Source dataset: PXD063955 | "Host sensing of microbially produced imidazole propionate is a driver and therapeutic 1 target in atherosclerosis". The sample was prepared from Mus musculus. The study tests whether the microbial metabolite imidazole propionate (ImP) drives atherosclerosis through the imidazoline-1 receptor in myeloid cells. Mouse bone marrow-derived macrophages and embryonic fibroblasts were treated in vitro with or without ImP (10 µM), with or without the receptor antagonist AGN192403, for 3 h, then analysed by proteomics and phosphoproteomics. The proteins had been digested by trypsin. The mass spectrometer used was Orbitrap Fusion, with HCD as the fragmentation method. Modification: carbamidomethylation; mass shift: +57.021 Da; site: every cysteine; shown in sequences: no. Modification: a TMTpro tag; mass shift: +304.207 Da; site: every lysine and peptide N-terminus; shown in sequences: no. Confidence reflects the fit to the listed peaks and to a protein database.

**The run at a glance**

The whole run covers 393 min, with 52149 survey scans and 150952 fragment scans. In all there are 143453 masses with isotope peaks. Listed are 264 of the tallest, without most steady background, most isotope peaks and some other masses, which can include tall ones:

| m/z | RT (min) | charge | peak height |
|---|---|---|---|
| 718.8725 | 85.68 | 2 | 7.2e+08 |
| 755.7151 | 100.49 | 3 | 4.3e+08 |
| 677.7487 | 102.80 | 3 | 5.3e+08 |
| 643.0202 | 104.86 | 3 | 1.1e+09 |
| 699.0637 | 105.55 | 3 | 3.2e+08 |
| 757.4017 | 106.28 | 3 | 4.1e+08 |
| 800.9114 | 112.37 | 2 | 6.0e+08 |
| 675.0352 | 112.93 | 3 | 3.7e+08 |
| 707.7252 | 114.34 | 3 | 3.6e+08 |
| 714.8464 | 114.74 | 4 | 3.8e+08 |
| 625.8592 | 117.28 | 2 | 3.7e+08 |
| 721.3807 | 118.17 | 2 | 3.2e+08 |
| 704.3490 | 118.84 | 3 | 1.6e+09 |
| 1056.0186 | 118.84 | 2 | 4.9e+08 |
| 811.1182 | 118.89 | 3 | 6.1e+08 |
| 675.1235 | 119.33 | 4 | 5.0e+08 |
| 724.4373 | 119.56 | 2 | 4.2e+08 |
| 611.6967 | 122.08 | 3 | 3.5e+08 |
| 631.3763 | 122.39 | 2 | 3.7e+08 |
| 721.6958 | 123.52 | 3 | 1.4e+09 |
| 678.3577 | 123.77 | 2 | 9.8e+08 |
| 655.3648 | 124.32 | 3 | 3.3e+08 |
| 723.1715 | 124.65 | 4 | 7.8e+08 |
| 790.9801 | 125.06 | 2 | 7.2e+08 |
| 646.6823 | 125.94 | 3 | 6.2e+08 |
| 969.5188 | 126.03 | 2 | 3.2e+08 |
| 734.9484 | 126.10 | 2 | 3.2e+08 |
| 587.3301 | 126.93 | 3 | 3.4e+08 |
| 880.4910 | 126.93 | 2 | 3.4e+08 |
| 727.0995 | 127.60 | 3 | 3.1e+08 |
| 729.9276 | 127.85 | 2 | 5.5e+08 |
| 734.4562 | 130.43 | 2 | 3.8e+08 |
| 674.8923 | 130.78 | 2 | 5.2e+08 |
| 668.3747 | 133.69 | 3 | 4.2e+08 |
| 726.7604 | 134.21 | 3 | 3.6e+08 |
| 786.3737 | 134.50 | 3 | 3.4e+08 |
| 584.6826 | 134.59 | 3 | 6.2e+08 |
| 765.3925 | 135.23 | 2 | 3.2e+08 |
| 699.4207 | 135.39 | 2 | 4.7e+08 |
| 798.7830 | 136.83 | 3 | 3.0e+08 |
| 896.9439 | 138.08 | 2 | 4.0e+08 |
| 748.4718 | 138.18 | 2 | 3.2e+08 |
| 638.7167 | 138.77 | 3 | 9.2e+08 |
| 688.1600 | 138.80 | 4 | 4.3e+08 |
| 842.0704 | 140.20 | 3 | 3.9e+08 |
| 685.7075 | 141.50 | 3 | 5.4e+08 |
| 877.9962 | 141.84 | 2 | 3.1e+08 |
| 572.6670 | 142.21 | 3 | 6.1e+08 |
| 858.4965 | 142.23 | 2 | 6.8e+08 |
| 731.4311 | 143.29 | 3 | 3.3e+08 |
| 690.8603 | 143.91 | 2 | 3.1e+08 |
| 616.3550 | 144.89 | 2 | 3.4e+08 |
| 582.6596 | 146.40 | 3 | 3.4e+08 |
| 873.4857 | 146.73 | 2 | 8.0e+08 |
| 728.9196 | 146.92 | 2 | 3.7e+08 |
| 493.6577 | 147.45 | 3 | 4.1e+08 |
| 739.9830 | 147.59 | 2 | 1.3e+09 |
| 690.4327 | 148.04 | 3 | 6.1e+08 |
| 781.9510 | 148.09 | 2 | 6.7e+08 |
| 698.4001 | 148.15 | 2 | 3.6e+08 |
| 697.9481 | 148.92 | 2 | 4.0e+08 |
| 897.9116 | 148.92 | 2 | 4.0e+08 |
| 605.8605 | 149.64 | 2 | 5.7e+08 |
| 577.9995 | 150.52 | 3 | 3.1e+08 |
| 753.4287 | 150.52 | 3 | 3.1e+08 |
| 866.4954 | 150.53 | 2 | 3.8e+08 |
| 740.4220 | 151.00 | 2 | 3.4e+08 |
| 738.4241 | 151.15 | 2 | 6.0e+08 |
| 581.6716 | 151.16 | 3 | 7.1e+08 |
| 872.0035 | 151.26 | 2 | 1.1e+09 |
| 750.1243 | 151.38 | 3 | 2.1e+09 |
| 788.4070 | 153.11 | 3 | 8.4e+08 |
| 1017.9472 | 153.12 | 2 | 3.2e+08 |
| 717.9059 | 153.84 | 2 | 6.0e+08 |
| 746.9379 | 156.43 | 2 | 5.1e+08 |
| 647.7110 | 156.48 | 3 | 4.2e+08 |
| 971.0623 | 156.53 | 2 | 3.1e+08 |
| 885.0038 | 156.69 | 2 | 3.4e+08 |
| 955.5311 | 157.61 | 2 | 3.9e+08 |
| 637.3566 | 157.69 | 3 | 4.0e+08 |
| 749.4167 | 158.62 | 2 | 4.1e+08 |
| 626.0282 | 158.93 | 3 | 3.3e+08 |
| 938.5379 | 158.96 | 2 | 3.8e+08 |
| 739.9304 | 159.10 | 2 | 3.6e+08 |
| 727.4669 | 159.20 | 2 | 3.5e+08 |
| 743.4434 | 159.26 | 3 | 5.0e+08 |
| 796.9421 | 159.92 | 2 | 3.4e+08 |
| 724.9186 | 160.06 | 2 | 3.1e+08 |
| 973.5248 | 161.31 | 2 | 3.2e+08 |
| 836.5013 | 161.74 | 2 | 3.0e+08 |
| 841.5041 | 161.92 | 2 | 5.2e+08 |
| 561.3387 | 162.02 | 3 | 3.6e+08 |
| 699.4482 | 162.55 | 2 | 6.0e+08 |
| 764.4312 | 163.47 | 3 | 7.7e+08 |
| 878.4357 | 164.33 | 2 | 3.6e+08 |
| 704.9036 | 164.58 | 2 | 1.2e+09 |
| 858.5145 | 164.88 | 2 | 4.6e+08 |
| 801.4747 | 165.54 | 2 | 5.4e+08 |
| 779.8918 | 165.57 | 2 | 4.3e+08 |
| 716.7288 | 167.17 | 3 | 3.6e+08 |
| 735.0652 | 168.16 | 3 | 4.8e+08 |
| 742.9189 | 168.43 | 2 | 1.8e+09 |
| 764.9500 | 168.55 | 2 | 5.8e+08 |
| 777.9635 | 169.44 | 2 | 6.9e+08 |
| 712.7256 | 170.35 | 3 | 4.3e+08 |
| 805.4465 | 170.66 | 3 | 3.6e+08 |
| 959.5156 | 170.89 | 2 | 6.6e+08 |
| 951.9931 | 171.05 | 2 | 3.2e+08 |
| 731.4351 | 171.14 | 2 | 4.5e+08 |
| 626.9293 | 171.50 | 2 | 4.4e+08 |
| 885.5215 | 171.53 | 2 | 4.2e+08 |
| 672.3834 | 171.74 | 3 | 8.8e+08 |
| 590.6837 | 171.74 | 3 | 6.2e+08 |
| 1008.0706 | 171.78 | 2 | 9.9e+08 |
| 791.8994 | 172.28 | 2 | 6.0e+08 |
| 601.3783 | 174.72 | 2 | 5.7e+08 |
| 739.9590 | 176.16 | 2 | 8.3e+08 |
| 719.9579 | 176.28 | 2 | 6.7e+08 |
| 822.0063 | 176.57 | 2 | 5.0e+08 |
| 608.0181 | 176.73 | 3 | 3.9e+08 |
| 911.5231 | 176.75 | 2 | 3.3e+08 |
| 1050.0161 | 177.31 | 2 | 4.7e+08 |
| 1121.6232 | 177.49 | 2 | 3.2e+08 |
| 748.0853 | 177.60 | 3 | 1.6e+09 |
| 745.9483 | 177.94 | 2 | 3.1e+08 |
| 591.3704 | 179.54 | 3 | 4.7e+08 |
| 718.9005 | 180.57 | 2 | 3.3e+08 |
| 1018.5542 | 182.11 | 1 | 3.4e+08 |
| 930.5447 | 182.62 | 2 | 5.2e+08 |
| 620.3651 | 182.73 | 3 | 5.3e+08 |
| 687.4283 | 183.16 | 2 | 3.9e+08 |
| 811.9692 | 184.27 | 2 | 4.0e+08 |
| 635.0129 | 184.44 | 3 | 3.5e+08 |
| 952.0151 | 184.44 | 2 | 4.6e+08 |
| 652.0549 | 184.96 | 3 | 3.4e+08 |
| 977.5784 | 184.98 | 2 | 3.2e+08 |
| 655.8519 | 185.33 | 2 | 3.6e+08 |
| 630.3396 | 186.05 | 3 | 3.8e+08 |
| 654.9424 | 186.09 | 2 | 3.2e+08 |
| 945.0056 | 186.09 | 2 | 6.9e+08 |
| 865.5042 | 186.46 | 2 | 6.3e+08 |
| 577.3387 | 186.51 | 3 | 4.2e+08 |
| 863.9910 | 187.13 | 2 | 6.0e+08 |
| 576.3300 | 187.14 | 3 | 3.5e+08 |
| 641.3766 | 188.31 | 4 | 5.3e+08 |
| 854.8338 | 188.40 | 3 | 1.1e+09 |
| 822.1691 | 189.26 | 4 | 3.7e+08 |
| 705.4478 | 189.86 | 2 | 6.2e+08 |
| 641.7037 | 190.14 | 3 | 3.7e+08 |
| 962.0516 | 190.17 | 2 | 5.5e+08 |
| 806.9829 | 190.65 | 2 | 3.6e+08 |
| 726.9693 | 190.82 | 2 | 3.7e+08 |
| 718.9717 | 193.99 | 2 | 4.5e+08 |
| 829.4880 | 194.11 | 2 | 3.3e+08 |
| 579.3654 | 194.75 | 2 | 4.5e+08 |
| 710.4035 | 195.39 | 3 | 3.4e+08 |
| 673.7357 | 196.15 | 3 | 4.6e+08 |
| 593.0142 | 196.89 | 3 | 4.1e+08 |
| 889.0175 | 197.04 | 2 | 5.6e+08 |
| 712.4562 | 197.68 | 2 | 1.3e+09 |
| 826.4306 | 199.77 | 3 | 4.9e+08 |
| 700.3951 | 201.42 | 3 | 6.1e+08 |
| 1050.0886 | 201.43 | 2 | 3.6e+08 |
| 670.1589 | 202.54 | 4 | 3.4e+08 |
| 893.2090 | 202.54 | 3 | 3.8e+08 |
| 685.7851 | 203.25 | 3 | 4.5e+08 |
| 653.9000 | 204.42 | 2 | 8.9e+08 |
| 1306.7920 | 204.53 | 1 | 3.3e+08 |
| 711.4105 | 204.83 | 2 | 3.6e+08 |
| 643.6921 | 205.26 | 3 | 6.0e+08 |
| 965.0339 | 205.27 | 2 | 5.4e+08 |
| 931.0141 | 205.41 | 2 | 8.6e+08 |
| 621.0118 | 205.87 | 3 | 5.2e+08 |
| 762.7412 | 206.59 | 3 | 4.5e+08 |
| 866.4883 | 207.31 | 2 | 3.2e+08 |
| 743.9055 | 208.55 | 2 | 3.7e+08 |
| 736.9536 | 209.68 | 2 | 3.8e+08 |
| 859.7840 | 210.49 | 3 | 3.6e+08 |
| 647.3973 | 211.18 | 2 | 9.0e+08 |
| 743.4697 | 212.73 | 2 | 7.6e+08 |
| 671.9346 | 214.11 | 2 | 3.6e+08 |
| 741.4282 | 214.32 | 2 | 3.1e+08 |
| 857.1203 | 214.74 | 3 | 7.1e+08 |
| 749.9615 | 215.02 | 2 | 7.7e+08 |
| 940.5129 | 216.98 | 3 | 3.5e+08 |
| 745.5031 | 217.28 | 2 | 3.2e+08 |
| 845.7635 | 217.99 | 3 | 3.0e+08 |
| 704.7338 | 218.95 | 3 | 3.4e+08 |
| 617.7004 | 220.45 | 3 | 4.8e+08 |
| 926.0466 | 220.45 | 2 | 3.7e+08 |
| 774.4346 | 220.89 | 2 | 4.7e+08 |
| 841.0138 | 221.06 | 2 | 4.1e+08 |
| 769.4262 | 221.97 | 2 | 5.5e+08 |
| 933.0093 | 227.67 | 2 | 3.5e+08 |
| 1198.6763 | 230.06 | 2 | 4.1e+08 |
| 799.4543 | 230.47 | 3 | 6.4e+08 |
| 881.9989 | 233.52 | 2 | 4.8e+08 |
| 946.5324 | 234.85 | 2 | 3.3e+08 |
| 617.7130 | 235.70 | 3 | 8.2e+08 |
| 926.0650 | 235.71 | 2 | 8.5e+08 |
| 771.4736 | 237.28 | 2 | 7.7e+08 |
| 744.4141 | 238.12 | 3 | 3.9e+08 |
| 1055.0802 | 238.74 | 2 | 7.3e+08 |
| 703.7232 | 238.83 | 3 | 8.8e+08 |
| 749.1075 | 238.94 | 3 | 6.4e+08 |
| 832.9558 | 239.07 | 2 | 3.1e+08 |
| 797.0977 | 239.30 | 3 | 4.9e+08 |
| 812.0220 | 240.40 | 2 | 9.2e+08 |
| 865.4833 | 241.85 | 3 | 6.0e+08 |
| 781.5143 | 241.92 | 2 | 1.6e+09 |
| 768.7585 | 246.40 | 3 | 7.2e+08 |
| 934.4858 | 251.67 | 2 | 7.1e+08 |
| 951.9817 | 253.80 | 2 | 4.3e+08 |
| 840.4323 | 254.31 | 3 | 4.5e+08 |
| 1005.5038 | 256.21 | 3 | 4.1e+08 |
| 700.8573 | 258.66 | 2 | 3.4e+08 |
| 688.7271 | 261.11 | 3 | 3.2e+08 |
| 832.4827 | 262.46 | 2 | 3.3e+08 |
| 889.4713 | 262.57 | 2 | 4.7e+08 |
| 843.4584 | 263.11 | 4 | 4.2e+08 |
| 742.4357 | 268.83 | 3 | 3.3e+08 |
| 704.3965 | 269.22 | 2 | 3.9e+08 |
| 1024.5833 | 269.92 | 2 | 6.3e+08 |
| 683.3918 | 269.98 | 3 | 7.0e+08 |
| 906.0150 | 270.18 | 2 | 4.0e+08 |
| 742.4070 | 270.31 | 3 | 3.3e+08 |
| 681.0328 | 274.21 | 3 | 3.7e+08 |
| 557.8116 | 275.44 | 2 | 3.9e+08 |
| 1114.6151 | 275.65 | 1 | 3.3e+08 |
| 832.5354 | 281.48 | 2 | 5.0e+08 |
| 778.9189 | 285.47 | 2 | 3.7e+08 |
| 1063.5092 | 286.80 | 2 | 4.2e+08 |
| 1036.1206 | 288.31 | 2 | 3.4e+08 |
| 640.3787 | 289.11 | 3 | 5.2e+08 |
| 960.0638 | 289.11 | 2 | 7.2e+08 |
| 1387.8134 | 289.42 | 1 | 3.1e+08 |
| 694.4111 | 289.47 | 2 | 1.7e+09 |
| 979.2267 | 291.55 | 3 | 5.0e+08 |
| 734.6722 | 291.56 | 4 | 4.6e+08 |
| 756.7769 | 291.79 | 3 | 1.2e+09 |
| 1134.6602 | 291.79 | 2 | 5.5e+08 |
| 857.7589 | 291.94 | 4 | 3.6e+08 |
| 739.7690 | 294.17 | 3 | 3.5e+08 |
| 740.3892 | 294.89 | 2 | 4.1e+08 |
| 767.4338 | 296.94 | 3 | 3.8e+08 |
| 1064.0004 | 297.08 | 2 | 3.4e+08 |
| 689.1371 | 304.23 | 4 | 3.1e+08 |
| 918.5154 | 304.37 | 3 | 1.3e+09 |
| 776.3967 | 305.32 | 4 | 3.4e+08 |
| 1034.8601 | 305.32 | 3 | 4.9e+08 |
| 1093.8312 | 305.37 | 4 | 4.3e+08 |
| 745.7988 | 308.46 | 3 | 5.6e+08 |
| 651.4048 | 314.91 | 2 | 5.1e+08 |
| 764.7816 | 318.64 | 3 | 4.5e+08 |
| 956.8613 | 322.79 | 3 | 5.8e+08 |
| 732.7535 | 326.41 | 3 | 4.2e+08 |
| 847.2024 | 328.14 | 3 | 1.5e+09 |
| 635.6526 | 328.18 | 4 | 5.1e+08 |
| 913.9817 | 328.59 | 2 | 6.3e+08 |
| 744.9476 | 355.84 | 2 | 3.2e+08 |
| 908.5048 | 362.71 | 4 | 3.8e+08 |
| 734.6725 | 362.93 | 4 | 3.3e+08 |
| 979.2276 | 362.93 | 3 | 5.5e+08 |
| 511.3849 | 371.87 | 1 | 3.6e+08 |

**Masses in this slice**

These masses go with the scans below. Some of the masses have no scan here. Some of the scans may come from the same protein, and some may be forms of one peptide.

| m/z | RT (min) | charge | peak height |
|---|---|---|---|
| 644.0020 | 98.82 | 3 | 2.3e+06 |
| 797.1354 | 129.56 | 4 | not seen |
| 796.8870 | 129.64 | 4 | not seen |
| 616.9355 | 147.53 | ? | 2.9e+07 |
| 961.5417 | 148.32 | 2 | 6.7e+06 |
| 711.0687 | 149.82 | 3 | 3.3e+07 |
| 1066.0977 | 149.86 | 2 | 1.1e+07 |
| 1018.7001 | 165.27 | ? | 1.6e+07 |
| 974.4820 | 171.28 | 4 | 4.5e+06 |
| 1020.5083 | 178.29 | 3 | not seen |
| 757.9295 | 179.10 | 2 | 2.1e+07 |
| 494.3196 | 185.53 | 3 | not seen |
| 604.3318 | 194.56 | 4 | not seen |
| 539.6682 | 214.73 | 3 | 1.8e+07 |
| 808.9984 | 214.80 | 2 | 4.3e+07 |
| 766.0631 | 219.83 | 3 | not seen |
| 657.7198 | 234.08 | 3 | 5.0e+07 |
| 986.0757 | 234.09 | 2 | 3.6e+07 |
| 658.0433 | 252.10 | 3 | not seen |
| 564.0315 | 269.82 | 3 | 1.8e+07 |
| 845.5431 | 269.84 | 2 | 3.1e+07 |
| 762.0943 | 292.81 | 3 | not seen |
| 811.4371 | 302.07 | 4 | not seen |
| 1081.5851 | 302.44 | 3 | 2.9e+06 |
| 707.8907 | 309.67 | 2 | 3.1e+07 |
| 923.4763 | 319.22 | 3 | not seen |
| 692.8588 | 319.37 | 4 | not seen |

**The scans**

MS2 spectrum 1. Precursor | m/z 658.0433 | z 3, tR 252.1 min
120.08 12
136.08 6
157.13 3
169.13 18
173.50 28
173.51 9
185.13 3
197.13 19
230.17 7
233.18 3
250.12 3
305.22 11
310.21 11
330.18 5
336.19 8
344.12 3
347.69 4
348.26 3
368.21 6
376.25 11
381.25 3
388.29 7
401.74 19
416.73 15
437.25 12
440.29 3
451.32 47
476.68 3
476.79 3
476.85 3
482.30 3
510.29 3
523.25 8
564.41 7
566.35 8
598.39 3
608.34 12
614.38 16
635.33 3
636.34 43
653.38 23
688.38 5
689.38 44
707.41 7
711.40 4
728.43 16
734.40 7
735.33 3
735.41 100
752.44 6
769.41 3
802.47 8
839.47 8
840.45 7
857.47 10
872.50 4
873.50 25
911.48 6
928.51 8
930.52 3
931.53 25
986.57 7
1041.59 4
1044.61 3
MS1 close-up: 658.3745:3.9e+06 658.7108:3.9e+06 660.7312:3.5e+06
Hits:
1. APSQ[Deamidated]LALFSVSDK, 95%
Source protein: Bifunctional purine biosynthesis protein ATIC (Atic, Q9CWJ9)
Labelled peaks: [(451.32, "y1"), (566.35, "y2"), (653.38, "y3"), (752.44, "y4"), (839.47, "y5"), (376.25, "b1"), (689.38, "b4"), (802.47, "b5"), (873.50, "b6"), (348.26, "a1"), (986.57, "p++"), (120.08, "immonium F"), (305.22, "tag ion")]

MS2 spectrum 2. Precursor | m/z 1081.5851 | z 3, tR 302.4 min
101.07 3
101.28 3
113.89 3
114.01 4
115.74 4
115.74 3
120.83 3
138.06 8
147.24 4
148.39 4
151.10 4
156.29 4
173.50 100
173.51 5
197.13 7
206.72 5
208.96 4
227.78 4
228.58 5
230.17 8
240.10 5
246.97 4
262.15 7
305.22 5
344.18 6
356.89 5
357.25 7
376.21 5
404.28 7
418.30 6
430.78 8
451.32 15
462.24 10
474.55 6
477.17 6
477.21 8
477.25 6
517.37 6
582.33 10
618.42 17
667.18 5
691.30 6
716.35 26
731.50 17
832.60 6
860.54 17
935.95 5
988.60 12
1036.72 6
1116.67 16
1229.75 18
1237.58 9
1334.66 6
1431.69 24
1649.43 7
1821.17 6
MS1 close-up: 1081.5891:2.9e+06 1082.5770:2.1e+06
Hits:
1. VITLEQQLPVSANLPPGYLNVNDAESR selected as M+1, 90%
2. VITLEQQLPVSAN[Deamidated]LPPGYLNVNDAESR, 5%
The extra dalton could be deamidation or an isotope peak.
Source protein: Dedicator of cytokinesis protein 11 (Dock11, A2AF47)
Labelled peaks for the leading candidate: [(262.15, "y2"), (462.24, "y4"), (691.30, "y6"), (1237.58, "y11"), (1431.69, "y13"), (716.35, "y13++"), (404.28, "b1"), (517.37, "b2"), (618.42, "b3"), (731.50, "b4"), (860.54, "b5"), (988.60, "b6"), (1116.67, "b7"), (1229.75, "b8"), (344.18, "internal-TLE"), (582.33, "internal-PVSANL"), (101.07, "immonium Q"), (305.22, "tag ion")]

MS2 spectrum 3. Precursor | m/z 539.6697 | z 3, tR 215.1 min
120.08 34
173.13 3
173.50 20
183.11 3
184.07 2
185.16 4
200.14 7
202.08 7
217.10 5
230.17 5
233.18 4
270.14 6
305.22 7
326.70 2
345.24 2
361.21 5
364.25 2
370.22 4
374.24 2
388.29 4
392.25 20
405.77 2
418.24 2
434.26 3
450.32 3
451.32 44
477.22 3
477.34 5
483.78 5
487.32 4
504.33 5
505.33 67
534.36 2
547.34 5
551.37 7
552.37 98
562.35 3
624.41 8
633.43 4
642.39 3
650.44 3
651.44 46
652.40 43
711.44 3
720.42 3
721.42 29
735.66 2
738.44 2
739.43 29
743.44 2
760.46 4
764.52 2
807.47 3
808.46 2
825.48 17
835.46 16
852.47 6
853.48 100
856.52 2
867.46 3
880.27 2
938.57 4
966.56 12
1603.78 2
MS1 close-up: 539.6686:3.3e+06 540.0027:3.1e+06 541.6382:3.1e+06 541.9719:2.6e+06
Hits:
1. SLFSNIVTK, 99%
Source protein: Bifunctional purine biosynthesis protein ATIC (Atic, Q9CWJ9)
Labelled peaks: [(451.32, "y1"), (552.37, "y2"), (651.44, "y3"), (764.52, "y4"), (392.25, "b1"), (505.33, "b2"), (652.40, "b3"), (739.43, "b4"), (853.48, "b5"), (966.56, "b6"), (534.36, "y2-H2O"), (633.43, "y3-H2O"), (487.32, "b2-H2O"), (721.42, "b4-H2O"), (835.46, "b5-H2O"), (364.25, "a1"), (477.34, "a2"), (624.41, "a3"), (711.44, "a4"), (825.48, "a5"), (938.57, "a6"), (184.07, "internal-SN-H2O"), (202.08, "internal-SN"), (120.08, "immonium F"), (305.22, "tag ion")]

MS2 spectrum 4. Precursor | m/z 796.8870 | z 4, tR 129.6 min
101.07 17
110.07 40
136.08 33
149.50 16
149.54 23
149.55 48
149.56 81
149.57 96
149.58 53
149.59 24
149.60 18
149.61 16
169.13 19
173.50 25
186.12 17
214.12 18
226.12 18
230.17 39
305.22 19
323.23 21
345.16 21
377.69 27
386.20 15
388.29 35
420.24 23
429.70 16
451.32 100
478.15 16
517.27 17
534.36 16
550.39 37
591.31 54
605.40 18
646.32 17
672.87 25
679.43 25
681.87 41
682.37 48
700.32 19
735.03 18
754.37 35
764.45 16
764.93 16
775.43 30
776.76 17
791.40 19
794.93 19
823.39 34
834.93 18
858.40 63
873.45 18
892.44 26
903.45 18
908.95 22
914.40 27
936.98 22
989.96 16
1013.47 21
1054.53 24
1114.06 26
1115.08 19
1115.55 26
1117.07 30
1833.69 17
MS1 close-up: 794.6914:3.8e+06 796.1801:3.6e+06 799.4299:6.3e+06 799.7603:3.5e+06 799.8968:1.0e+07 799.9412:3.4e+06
Hits:
1. N[Deamidated]GNYCVLQM[Oxidation]DQSYKPDENEVR, 98%
Source protein: Bifunctional purine biosynthesis protein ATIC (Atic, Q9CWJ9)
Labelled peaks: [(517.27, "y4"), (646.32, "y5"), (858.40, "y7"), (429.70, "y7++"), (834.93, "y11++"), (892.44, "y12++"), (420.24, "b1"), (591.31, "b3"), (754.37, "b4"), (914.40, "b5"), (1013.47, "b6"), (386.20, "y3-NH3"), (101.07, "immonium Q"), (136.08, "immonium Y"), (305.22, "tag ion")]

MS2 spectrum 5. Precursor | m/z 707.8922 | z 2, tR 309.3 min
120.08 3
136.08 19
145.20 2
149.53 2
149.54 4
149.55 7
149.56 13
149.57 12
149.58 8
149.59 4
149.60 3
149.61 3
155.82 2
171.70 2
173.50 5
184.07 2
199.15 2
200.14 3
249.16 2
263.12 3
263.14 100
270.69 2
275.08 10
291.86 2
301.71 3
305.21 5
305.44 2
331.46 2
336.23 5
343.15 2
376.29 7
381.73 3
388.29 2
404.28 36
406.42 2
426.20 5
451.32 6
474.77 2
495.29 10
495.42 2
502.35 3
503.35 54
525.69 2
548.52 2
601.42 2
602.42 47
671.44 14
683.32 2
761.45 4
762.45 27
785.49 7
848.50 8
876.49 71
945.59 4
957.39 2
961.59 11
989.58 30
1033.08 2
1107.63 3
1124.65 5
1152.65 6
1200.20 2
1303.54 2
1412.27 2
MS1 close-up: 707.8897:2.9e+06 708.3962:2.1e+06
Hits:
1. VVVCNLYPF, 99%
Source protein: Bifunctional purine biosynthesis protein ATIC (Atic, Q9CWJ9)
Labelled peaks: [(263.14, "y2"), (426.20, "y3"), (404.28, "b1"), (503.35, "b2"), (602.42, "b3"), (762.45, "b4"), (876.49, "b5"), (989.58, "b6"), (1152.65, "b7"), (376.29, "a1"), (848.50, "a5"), (961.59, "a6"), (1124.65, "a7"), (199.15, "internal-VV"), (275.08, "internal-CN"), (120.08, "immonium F"), (136.08, "immonium Y"), (305.21, "tag ion")]

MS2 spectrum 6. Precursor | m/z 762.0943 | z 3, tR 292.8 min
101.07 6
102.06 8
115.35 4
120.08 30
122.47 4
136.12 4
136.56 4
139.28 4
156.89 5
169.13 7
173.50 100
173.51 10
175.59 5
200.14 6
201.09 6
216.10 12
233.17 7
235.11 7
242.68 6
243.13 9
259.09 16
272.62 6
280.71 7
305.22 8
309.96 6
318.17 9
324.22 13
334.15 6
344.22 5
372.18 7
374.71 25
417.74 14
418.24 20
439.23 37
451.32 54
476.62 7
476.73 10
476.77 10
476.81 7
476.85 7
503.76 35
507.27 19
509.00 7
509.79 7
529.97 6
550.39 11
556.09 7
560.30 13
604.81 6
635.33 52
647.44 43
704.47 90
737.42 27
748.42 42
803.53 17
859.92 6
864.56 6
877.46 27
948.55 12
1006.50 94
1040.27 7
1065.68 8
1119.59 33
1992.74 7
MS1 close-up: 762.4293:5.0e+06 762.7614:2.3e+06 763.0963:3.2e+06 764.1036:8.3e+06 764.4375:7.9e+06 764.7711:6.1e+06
Hits:
1. SDQLEELFSQVGPVK, 99%
Source protein: RNA-binding protein 28 (Rbm28, Q8CGC6)
Labelled peaks: [(451.32, "y1"), (550.39, "y2"), (647.44, "y3"), (324.22, "y3++"), (704.47, "y4"), (803.53, "y5"), (507.27, "b2"), (635.33, "b3"), (748.42, "b4"), (877.46, "b5"), (1006.50, "b6"), (1119.59, "b7"), (344.22, "y4-NH3++"), (216.10, "internal-SQ"), (235.11, "internal-FS"), (243.13, "internal-LE"), (259.09, "internal-EE"), (372.18, "internal-LEE"), (101.07, "immonium Q"), (102.06, "immonium E"), (120.08, "immonium F"), (305.22, "tag ion")]

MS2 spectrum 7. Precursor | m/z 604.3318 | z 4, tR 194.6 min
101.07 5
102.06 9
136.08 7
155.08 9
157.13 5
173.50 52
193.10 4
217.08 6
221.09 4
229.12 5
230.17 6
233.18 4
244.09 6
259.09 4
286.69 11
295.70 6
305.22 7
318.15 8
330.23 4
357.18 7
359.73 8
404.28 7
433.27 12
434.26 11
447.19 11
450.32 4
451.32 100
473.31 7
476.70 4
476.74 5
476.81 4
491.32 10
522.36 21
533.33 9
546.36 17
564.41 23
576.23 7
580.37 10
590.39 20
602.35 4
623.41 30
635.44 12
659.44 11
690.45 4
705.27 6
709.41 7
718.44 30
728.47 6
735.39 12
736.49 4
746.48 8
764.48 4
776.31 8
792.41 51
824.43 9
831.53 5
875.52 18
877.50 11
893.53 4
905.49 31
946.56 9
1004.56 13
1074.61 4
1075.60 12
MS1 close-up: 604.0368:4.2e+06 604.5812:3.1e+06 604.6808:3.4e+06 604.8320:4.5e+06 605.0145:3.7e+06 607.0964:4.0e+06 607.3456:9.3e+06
Hits:
1. EVSDGIVAPGYEEEALK, 99%
Source protein: Bifunctional purine biosynthesis protein ATIC (Atic, Q9CWJ9)
Labelled peaks: [(451.32, "y1"), (564.41, "y2"), (635.44, "y3"), (764.48, "y4"), (893.53, "y5"), (434.26, "b1"), (533.33, "b2"), (735.39, "b4"), (792.41, "b5"), (905.49, "b6"), (1004.56, "b7"), (1075.60, "b8"), (746.48, "y4-H2O"), (875.52, "y5-H2O"), (602.35, "b3-H2O"), (877.50, "a6"), (155.08, "internal-PG"), (193.10, "internal-GY-CO"), (221.09, "internal-GY"), (259.09, "internal-EE"), (318.15, "internal-PGY"), (447.19, "internal-PGYE"), (576.23, "internal-PGYEE"), (705.27, "internal-PGYEEE"), (102.06, "immonium E"), (136.08, "immonium Y"), (305.22, "tag ion")]
Likely interfering peptide: VSVQLDQLTAK (3+), giving b2 491.32, y2 522.36, b3 590.39, y3 623.41, b4 718.44, y4 736.49, b5 831.53, b6 946.56, b7 1074.61

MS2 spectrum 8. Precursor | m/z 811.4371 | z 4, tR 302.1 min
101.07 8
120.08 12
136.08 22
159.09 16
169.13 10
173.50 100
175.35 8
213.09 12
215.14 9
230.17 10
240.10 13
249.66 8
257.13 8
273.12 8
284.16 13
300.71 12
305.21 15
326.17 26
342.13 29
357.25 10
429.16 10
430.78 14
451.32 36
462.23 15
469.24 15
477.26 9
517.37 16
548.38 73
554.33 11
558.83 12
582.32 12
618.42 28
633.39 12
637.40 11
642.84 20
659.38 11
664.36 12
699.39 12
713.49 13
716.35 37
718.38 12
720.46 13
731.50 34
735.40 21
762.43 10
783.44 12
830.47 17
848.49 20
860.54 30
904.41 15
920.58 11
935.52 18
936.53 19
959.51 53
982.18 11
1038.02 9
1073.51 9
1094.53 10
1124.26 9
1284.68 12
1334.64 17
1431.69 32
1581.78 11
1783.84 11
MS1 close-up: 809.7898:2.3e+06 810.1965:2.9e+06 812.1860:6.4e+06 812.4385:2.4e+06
Hits:
1. VITLEQQLPVSAN[Deamidated]LPPGYLNVNDAESR, 70%
2. VITLEQQLPVSANLPPGYLNVNDAESR selected as M+1, 15%
The extra dalton could be deamidation or an isotope peak.
Source protein: Dedicator of cytokinesis protein 11 (Dock11, A2AF47)
Labelled peaks for the leading candidate: [(462.23, "y4"), (904.41, "y8"), (1334.64, "y12"), (1431.69, "y13"), (716.35, "y13++"), (517.37, "b2"), (618.42, "b3"), (731.50, "b4"), (860.54, "b5"), (713.49, "b4-H2O"), (284.16, "internal-PVS"), (326.17, "internal-N[Deamidated]LP"), (101.07, "immonium Q"), (136.08, "immonium Y"), (305.21, "tag ion")]

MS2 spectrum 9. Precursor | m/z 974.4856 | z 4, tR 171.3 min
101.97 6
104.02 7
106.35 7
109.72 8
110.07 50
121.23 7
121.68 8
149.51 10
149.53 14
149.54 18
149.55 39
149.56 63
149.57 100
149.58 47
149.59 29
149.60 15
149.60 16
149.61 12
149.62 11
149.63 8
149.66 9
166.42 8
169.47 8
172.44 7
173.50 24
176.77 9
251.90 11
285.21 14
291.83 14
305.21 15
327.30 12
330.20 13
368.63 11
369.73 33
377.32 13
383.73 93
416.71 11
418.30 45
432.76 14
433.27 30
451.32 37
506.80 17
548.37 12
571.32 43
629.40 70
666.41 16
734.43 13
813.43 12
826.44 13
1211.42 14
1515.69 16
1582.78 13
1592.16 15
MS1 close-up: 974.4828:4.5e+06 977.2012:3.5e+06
Hits:
1. IPNHVFEIDEDCEKDEDSSSLCSQK selected as M+1, 90%
Source protein: Dedicator of cytokinesis protein 11 (Dock11, A2AF47)
Labelled peaks: [(451.32, "y1"), (666.41, "y3"), (826.44, "y4"), (418.30, "b1"), (629.40, "b3"), (383.73, "b4++"), (433.27, "b5++"), (506.80, "b6++"), (571.32, "b7++"), (110.07, "immonium H"), (305.21, "tag ion")]

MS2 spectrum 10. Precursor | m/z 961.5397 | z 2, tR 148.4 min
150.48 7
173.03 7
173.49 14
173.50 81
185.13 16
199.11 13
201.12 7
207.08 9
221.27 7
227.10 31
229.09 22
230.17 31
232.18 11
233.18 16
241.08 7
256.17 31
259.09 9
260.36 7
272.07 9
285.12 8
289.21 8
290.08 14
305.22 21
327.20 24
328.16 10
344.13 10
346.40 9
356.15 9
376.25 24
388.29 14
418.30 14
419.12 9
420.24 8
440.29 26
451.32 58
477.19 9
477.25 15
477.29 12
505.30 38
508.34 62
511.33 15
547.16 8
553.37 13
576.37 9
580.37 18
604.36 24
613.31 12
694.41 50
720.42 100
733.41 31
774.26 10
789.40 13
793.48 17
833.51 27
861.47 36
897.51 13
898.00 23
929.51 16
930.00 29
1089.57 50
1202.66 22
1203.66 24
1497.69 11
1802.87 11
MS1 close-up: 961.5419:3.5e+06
Hits:
1. AEVEQVELPDGK, 99%
Source protein: RNA-binding protein 28 (Rbm28, Q8CGC6)
Labelled peaks: [(451.32, "y1"), (508.34, "y2"), (720.42, "y4"), (833.51, "y5"), (376.25, "b1"), (505.30, "b2"), (604.36, "b3"), (733.41, "b4"), (861.47, "b5"), (1089.57, "b7"), (1202.66, "b8"), (576.37, "a3"), (305.22, "tag ion"), (1203.66, "b8 13C")]

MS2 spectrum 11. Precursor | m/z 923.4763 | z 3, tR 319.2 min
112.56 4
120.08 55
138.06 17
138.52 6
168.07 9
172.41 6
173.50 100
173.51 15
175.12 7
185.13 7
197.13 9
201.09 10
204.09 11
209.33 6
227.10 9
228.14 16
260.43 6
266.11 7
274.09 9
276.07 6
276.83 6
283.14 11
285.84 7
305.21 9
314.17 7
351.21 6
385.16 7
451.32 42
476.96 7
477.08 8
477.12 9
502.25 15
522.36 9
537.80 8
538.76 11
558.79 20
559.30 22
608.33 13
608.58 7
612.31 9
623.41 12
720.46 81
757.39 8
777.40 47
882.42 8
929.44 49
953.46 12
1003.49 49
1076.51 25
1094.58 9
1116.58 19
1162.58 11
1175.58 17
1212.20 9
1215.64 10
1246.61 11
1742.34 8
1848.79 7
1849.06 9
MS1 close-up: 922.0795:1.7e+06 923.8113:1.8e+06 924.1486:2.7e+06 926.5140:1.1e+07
Hits:
1. MSSFGDFVALSDICDVPTAK, 99%
Source protein: Bifunctional purine biosynthesis protein ATIC (Atic, Q9CWJ9)
Labelled peaks: [(451.32, "y1"), (522.36, "y2"), (623.41, "y3"), (720.46, "y4"), (1094.58, "y7"), (757.39, "b4"), (929.44, "b6"), (1076.51, "b7"), (1175.58, "b8"), (1246.61, "b9"), (120.08, "immonium F"), (305.21, "tag ion")]

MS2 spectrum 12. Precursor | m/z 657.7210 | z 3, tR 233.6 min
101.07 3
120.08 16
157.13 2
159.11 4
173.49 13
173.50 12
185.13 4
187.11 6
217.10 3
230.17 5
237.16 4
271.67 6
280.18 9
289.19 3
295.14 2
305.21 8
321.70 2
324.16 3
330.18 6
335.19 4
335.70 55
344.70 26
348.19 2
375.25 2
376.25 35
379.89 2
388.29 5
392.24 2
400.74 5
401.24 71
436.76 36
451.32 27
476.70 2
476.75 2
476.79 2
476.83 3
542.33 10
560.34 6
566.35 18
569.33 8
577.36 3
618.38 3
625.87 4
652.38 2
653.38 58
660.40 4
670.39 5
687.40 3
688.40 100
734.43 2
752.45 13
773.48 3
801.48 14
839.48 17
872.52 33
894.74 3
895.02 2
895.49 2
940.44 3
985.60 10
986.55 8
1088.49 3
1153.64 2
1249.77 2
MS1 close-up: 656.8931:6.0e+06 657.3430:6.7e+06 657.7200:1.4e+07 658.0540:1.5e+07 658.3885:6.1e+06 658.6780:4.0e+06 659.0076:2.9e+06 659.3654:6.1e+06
Against scan 1, the neutral mass is about 0.97 Da lighter. The peaks in common include that scan's b1, y1, y2, y3, y4 and y5. Shifted by that mass: scan 1's b5 to 801.48, b6 to 872.52.
Hits:
1. APSQLALFSVSDK, 99%
Source protein: Bifunctional purine biosynthesis protein ATIC (Atic, Q9CWJ9)
Labelled peaks: [(451.32, "y1"), (566.35, "y2"), (653.38, "y3"), (752.45, "y4"), (839.48, "y5"), (986.55, "y6"), (376.25, "b1"), (560.34, "b3"), (688.40, "b4"), (801.48, "b5"), (872.52, "b6"), (985.60, "b7"), (734.43, "y4-H2O"), (1153.64, "y8-NH3"), (542.33, "b3-H2O"), (670.39, "b4-H2O"), (660.40, "a4"), (773.48, "a5"), (157.13, "internal-LA-CO"), (159.11, "internal-SV-CO"), (185.13, "internal-LA"), (187.11, "internal-SV"), (330.18, "internal-LFS-H2O"), (348.19, "internal-LFS"), (101.07, "immonium Q"), (120.08, "immonium F"), (305.21, "tag ion")]

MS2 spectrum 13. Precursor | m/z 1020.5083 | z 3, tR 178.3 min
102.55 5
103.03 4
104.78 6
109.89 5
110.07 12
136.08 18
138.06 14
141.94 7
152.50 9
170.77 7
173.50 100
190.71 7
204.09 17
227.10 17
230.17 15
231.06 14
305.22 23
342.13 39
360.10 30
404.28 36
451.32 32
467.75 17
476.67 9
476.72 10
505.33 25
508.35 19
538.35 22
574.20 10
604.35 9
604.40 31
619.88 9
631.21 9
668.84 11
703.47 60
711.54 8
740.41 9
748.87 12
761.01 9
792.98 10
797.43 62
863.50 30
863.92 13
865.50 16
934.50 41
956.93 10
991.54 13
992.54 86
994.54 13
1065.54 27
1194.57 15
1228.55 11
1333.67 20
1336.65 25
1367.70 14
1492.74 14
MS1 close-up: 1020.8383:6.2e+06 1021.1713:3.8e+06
Hits:
1. VTVVCEPEDYAGVAAEMHGSDSK, 99%
Source protein: Bifunctional purine biosynthesis protein ATIC (Atic, Q9CWJ9)
Labelled peaks: [(451.32, "y1"), (538.35, "y2"), (740.41, "y4"), (797.43, "y5"), (934.50, "y6"), (467.75, "y6++"), (1065.54, "y7"), (1194.57, "y8"), (1336.65, "y10"), (668.84, "y10++"), (1492.74, "y12"), (863.92, "y14++"), (404.28, "b1"), (505.33, "b2"), (604.40, "b3"), (703.47, "b4"), (863.50, "b5"), (992.54, "b6"), (1333.67, "b9"), (227.10, "internal-EP"), (342.13, "internal-PED"), (110.07, "immonium H"), (136.08, "immonium Y"), (305.22, "tag ion")]

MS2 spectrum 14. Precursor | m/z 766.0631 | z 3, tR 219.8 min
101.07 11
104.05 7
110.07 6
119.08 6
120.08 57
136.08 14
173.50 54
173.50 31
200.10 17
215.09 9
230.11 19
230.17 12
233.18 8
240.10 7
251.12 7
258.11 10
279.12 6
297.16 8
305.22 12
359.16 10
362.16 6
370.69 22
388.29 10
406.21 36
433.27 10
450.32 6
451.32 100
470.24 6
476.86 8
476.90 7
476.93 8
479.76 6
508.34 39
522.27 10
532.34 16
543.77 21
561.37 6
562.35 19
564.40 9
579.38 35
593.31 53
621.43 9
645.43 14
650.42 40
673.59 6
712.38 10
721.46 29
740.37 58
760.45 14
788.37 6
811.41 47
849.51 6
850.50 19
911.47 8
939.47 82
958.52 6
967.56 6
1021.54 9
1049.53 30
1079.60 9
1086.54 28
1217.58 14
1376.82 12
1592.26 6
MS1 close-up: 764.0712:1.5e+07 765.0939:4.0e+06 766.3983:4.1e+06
Hits:
1. GCAFAQFMTQEAAQK, 99%
Source protein: RNA-binding protein 28 (Rbm28, Q8CGC6)
Labelled peaks: [(451.32, "y1"), (579.38, "y2"), (650.42, "y3"), (721.46, "y4"), (850.50, "y5"), (1079.60, "y7"), (522.27, "b2"), (593.31, "b3"), (740.37, "b4"), (811.41, "b5"), (939.47, "b6"), (1086.54, "b7"), (1217.58, "b8"), (561.37, "y2-H2O"), (562.35, "y2-NH3"), (712.38, "a4"), (200.10, "internal-AQ"), (230.11, "internal-TQ"), (240.10, "internal-QE-H2O"), (251.12, "internal-FM-CO"), (258.11, "internal-QE"), (279.12, "internal-FM"), (359.16, "internal-TQE"), (101.07, "immonium Q"), (104.05, "immonium M"), (120.08, "immonium F"), (305.22, "tag ion")]

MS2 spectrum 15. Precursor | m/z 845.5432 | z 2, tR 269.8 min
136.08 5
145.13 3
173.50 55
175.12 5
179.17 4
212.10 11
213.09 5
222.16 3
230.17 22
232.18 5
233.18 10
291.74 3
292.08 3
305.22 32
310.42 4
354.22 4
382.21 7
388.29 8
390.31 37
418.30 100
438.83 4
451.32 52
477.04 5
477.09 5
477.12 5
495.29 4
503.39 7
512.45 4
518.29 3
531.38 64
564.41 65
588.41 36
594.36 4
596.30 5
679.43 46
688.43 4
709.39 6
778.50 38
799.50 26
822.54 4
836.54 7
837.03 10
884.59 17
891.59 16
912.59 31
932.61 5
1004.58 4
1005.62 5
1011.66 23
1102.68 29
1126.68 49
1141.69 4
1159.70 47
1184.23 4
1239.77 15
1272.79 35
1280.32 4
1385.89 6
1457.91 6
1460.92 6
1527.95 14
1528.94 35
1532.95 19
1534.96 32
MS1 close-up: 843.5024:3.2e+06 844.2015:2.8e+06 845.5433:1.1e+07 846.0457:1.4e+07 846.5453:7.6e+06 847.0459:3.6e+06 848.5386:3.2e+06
Hits:
1. LLGPNIVDLK, 99%
Source protein: Mesothelin (Msln, Q61468)
Labelled peaks: [(451.32, "y1"), (564.41, "y2"), (679.43, "y3"), (778.50, "y4"), (891.59, "y5"), (1005.62, "y6"), (1102.68, "y7"), (1159.70, "y8"), (1272.79, "y9"), (418.30, "b1"), (531.38, "b2"), (588.41, "b3"), (799.50, "b5"), (912.59, "b6"), (1011.66, "b7"), (1126.68, "b8"), (1239.77, "b9"), (1141.69, "y8-H2O"), (390.31, "a1"), (503.39, "a2"), (884.59, "a6"), (836.54, "p-H2O++"), (837.03, "p-NH3++"), (212.10, "internal-PN"), (382.21, "internal-LGPN"), (305.22, "tag ion")]

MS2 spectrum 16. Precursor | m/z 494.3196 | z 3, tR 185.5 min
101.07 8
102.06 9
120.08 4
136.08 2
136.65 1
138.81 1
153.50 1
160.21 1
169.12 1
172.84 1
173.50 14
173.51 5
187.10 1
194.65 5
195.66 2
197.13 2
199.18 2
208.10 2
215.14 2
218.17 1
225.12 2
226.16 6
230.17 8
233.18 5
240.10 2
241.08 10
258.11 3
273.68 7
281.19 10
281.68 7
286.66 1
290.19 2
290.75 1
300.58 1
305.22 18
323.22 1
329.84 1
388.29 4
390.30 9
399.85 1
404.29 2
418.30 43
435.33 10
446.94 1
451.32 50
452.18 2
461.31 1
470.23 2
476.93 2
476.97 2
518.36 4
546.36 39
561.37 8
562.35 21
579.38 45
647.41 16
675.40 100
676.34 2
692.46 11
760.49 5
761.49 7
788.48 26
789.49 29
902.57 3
Hits:
1. LQELIQK selected as M+1, 75%
Source protein: Importin-5 (Ipo5, Q8BKC5) (or a close relative), if the peptide is right
Labelled peaks: [(451.32, "y1"), (226.16, "y1++"), (579.38, "y2"), (290.19, "y2++"), (692.46, "y3"), (418.30, "b1"), (546.36, "b2"), (675.40, "b3"), (788.48, "b4"), (561.37, "y2-H2O"), (562.35, "y2-NH3"), (281.68, "y2-NH3++"), (390.30, "a1"), (518.36, "a2"), (647.41, "a3"), (760.49, "a4"), (240.10, "internal-QE-H2O"), (258.11, "internal-QE"), (101.07, "immonium Q"), (102.06, "immonium E"), (305.22, "tag ion"), (761.49, "a4 13C"), (789.49, "b4 13C")]

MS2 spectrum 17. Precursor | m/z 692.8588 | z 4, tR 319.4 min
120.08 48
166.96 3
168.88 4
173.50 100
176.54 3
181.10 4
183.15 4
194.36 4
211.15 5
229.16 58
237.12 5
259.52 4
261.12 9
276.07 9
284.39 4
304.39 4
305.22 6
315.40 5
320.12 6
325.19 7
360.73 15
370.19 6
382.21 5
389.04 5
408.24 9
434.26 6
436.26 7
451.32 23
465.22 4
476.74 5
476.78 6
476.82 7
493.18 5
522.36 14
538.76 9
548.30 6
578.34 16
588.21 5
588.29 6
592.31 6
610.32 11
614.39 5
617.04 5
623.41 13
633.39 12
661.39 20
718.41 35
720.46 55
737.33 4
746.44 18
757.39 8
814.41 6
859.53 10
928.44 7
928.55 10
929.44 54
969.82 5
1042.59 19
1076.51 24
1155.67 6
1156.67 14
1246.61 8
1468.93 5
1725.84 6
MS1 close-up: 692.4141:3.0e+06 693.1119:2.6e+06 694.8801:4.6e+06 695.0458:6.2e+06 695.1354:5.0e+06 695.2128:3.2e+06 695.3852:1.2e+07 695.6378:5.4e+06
Same neutral mass as scan 11, at another charge and at about the same time. Shared peaks include scan 11's b4, b6, b7, b9, y1, y2, y3 and y4.
Hits:
1. MSSFGDFVALSDICDVPTAK, 99%
Source protein: Bifunctional purine biosynthesis protein ATIC (Atic, Q9CWJ9)
Labelled peaks: [(451.32, "y1"), (522.36, "y2"), (623.41, "y3"), (720.46, "y4"), (360.73, "y4++"), (436.26, "b1"), (610.32, "b3"), (757.39, "b4"), (814.41, "b5"), (929.44, "b6"), (1076.51, "b7"), (1246.61, "b9"), (592.31, "b3-H2O"), (320.12, "internal-FGD"), (120.08, "immonium F"), (305.22, "tag ion")]

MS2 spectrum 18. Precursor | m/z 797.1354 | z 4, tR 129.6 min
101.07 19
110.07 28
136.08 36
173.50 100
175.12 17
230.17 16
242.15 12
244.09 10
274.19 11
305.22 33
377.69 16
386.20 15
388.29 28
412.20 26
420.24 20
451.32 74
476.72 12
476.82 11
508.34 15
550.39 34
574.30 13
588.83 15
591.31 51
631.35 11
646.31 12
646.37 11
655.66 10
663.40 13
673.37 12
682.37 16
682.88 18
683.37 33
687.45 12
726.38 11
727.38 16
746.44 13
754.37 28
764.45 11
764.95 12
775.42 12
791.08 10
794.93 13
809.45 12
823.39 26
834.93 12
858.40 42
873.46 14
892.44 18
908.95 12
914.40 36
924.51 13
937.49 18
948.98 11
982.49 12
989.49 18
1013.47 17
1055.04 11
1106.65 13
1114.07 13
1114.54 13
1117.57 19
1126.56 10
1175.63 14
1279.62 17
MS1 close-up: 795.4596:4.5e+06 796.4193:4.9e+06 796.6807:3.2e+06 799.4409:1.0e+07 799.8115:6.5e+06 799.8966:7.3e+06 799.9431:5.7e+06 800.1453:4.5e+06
Hits:
1. N[Deamidated]GNYCVLQM[Oxidation]DQSYKPDENEVR selected as M+1, 65%
Source protein: Bifunctional purine biosynthesis protein ATIC (Atic, Q9CWJ9), if the peptide is right
Labelled peaks: [(175.12, "y1"), (274.19, "y2"), (646.31, "y5"), (858.40, "y7"), (727.38, "y9++"), (834.93, "y11++"), (892.44, "y12++"), (420.24, "b1"), (591.31, "b3"), (754.37, "b4"), (914.40, "b5"), (1013.47, "b6"), (1126.56, "b7"), (386.20, "y3-NH3"), (726.38, "a4"), (101.07, "immonium Q"), (136.08, "immonium Y"), (305.22, "tag ion")]

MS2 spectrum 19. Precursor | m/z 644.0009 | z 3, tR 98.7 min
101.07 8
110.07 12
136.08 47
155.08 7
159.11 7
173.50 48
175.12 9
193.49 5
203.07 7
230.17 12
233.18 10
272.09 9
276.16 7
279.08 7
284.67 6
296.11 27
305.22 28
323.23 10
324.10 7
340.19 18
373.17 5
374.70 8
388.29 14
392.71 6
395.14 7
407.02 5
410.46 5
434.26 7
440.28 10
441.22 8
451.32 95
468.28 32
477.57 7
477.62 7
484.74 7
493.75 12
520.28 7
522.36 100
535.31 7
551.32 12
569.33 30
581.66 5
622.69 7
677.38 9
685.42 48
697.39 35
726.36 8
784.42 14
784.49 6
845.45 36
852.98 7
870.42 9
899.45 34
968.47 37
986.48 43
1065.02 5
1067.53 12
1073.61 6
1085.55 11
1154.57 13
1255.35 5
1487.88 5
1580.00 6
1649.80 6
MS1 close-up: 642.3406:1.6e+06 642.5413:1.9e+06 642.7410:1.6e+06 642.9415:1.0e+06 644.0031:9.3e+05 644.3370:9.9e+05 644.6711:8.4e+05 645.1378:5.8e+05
Hits:
1. YTQSN[Deamidated]SVCYAK, 99%
Source protein: Bifunctional purine biosynthesis protein ATIC (Atic, Q9CWJ9)
Labelled peaks: [(451.32, "y1"), (522.36, "y2"), (685.42, "y3"), (845.45, "y4"), (468.28, "b1"), (569.33, "b2"), (697.39, "b3"), (784.42, "b4"), (899.45, "b5"), (986.48, "b6"), (1085.55, "b7"), (551.32, "b2-H2O"), (968.47, "b6-H2O"), (1067.53, "b7-H2O"), (440.28, "a1"), (203.07, "internal-SN[Deamidated]"), (296.11, "internal-CY-CO"), (324.10, "internal-CY"), (395.14, "internal-CYA"), (101.07, "immonium Q"), (136.08, "immonium Y"), (305.22, "tag ion")]

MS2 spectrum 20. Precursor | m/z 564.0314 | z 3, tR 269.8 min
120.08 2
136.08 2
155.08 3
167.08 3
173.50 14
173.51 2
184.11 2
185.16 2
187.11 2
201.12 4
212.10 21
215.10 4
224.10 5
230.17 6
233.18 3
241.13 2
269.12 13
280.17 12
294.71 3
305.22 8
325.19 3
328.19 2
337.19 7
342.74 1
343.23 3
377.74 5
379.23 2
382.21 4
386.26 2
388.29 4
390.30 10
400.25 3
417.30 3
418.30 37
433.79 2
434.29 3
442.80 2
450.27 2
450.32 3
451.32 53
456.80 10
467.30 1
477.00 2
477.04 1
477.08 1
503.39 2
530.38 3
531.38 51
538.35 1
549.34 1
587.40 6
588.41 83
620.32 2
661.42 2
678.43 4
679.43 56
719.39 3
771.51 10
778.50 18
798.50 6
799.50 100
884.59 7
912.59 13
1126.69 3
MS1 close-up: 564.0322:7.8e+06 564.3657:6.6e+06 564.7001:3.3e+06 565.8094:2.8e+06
The same neutral mass as scan 15, in a different charge state and at about the same time. Shared peaks include scan 15's b2, b3, b5, b6, b8, y1, y3 and y4.
Hits:
1. LLGPNIVDLK, 99%
Source protein: Mesothelin (Msln, Q61468)
Labelled peaks: [(451.32, "y1"), (679.43, "y3"), (778.50, "y4"), (418.30, "b1"), (531.38, "b2"), (588.41, "b3"), (799.50, "b5"), (912.59, "b6"), (1126.69, "b8"), (661.42, "y3-H2O"), (390.30, "a1"), (503.39, "a2"), (771.51, "a5"), (884.59, "a6"), (155.08, "internal-GP"), (184.11, "internal-PN-CO"), (187.11, "internal-VD-CO"), (212.10, "internal-PN"), (215.10, "internal-VD"), (269.12, "internal-GPN"), (325.19, "internal-PNI"), (328.19, "internal-IVD"), (382.21, "internal-LGPN"), (305.22, "tag ion")]

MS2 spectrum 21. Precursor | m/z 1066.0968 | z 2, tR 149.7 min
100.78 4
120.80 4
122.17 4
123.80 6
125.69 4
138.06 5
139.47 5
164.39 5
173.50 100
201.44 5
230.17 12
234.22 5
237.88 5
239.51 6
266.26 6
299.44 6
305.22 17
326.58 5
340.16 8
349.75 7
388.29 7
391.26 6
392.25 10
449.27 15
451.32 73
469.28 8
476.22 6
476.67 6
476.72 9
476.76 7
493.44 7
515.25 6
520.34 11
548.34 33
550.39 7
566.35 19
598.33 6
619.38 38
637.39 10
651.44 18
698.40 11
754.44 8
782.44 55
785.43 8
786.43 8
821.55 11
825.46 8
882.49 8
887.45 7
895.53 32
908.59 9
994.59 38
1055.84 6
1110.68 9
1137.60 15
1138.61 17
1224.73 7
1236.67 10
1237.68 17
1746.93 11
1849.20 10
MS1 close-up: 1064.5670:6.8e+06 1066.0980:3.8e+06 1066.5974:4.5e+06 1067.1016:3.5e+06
Hits:
1. SGVAYIVAPSGSTADK, 99%
Source protein: Bifunctional purine biosynthesis protein ATIC (Atic, Q9CWJ9)
Labelled peaks: [(451.32, "y1"), (566.35, "y2"), (637.39, "y3"), (825.46, "y5"), (882.49, "y6"), (1137.60, "y9"), (392.25, "b1"), (449.27, "b2"), (548.34, "b3"), (619.38, "b4"), (782.44, "b5"), (895.53, "b6"), (994.59, "b7"), (520.34, "a3"), (754.44, "a5"), (305.22, "tag ion"), (1138.61, "y9 13C")]

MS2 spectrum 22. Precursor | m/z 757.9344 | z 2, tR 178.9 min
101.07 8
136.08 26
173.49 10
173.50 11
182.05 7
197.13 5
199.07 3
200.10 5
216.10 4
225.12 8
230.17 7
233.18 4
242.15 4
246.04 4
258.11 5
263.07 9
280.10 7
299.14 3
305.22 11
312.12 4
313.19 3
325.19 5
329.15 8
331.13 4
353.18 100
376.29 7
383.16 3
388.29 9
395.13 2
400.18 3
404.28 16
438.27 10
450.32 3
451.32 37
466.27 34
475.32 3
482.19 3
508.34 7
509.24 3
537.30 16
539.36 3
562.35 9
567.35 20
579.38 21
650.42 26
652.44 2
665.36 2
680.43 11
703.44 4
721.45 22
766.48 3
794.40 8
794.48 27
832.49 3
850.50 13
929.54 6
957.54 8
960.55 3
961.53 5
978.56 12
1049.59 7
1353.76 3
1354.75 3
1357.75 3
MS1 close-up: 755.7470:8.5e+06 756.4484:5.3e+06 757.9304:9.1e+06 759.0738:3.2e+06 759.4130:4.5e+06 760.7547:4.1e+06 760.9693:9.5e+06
Against scan 14, the neutral mass is about 781.31 Da lighter. The peaks in common include that scan's y1, y2, y3, y4 and y5.
Hits:
1. MTQEAAQK, 90%
Source protein: RNA-binding protein 28 (Rbm28, Q8CGC6)
Labelled peaks: [(451.32, "y1"), (579.38, "y2"), (650.42, "y3"), (721.45, "y4"), (850.50, "y5"), (978.56, "y6"), (537.30, "b2"), (665.36, "b3"), (794.40, "b4"), (562.35, "y2-NH3"), (832.49, "y5-H2O"), (960.55, "y6-H2O"), (961.53, "y6-NH3"), (329.15, "internal-QEA"), (400.18, "internal-QEAA"), (101.07, "immonium Q"), (305.22, "tag ion")]

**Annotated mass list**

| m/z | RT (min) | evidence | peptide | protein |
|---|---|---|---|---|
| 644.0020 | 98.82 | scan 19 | YTQSN[Deamidated]SVCYAK | Atic |
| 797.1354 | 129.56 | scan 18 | N[Deamidated]GNYCVLQM[Oxidation]DQSYKPDENEVR selected as M+1 (uncertain) | Atic, if the peptide is right |
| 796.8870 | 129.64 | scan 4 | N[Deamidated]GNYCVLQM[Oxidation]DQSYKPDENEVR | Atic |
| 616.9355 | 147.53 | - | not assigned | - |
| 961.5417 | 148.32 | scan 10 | AEVEQVELPDGK | Rbm28 |
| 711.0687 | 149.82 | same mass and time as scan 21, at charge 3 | SGVAYIVAPSGSTADK | Atic |
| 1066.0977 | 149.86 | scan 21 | SGVAYIVAPSGSTADK | Atic |
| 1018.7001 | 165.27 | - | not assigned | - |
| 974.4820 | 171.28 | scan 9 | IPNHVFEIDEDCEKDEDSSSLCSQK selected as M+1 | Dock11 |
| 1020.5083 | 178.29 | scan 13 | VTVVCEPEDYAGVAAEMHGSDSK | Atic |
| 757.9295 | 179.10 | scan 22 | MTQEAAQK | Rbm28 |
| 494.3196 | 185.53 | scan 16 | LQELIQK selected as M+1 (uncertain) | Ipo5 (or a close relative), if the peptide is right |
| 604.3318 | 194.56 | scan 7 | EVSDGIVAPGYEEEALK | Atic |
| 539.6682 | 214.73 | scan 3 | SLFSNIVTK | Atic |
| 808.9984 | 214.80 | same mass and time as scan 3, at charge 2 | SLFSNIVTK | Atic |
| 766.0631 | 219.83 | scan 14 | GCAFAQFMTQEAAQK | Rbm28 |
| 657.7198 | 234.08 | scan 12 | APSQLALFSVSDK | Atic |
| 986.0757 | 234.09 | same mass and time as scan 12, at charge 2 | APSQLALFSVSDK | Atic |
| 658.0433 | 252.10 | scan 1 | APSQ[Deamidated]LALFSVSDK | Atic |
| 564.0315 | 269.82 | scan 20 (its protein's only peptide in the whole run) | LLGPNIVDLK | Msln (rests on one peptide) |
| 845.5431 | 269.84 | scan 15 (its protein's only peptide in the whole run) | LLGPNIVDLK | Msln (rests on one peptide) |
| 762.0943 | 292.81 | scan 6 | SDQLEELFSQVGPVK | Rbm28 |
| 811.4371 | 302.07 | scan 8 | VITLEQQLPVSAN[Deamidated]LPPGYLNVNDAESR (uncertain) | Dock11 |
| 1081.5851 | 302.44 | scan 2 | VITLEQQLPVSANLPPGYLNVNDAESR selected as M+1 | Dock11 |
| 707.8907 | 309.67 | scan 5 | VVVCNLYPF | Atic |
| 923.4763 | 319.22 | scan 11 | MSSFGDFVALSDICDVPTAK | Atic |
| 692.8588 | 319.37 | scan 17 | MSSFGDFVALSDICDVPTAK | Atic |

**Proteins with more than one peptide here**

- Scans 1, 3, 4, 5, 7, 11, 12, 13, 17, 19 and 21: 9 peptides of Bifunctional purine biosynthesis protein ATIC (Atic, Q9CWJ9). These scans cover residues 2-14, 98-106, 142-164, 312-331, 336-352, 359-379, 398-406, 427-437 and 554-569 of its 592 residues. Scan 18 may belong here too.
- Scans 2, 8 and 9: 2 peptides of Dedicator of cytokinesis protein 11 (Dock11, A2AF47). These scans cover residues 139-163 and 768-794 of its 2073 residues.
- Scans 6, 10, 14 and 22: 4 peptides of RNA-binding protein 28 (Rbm28, Q8CGC6). These scans cover residues 17-31, 367-381 and 644-655 of its 750 residues.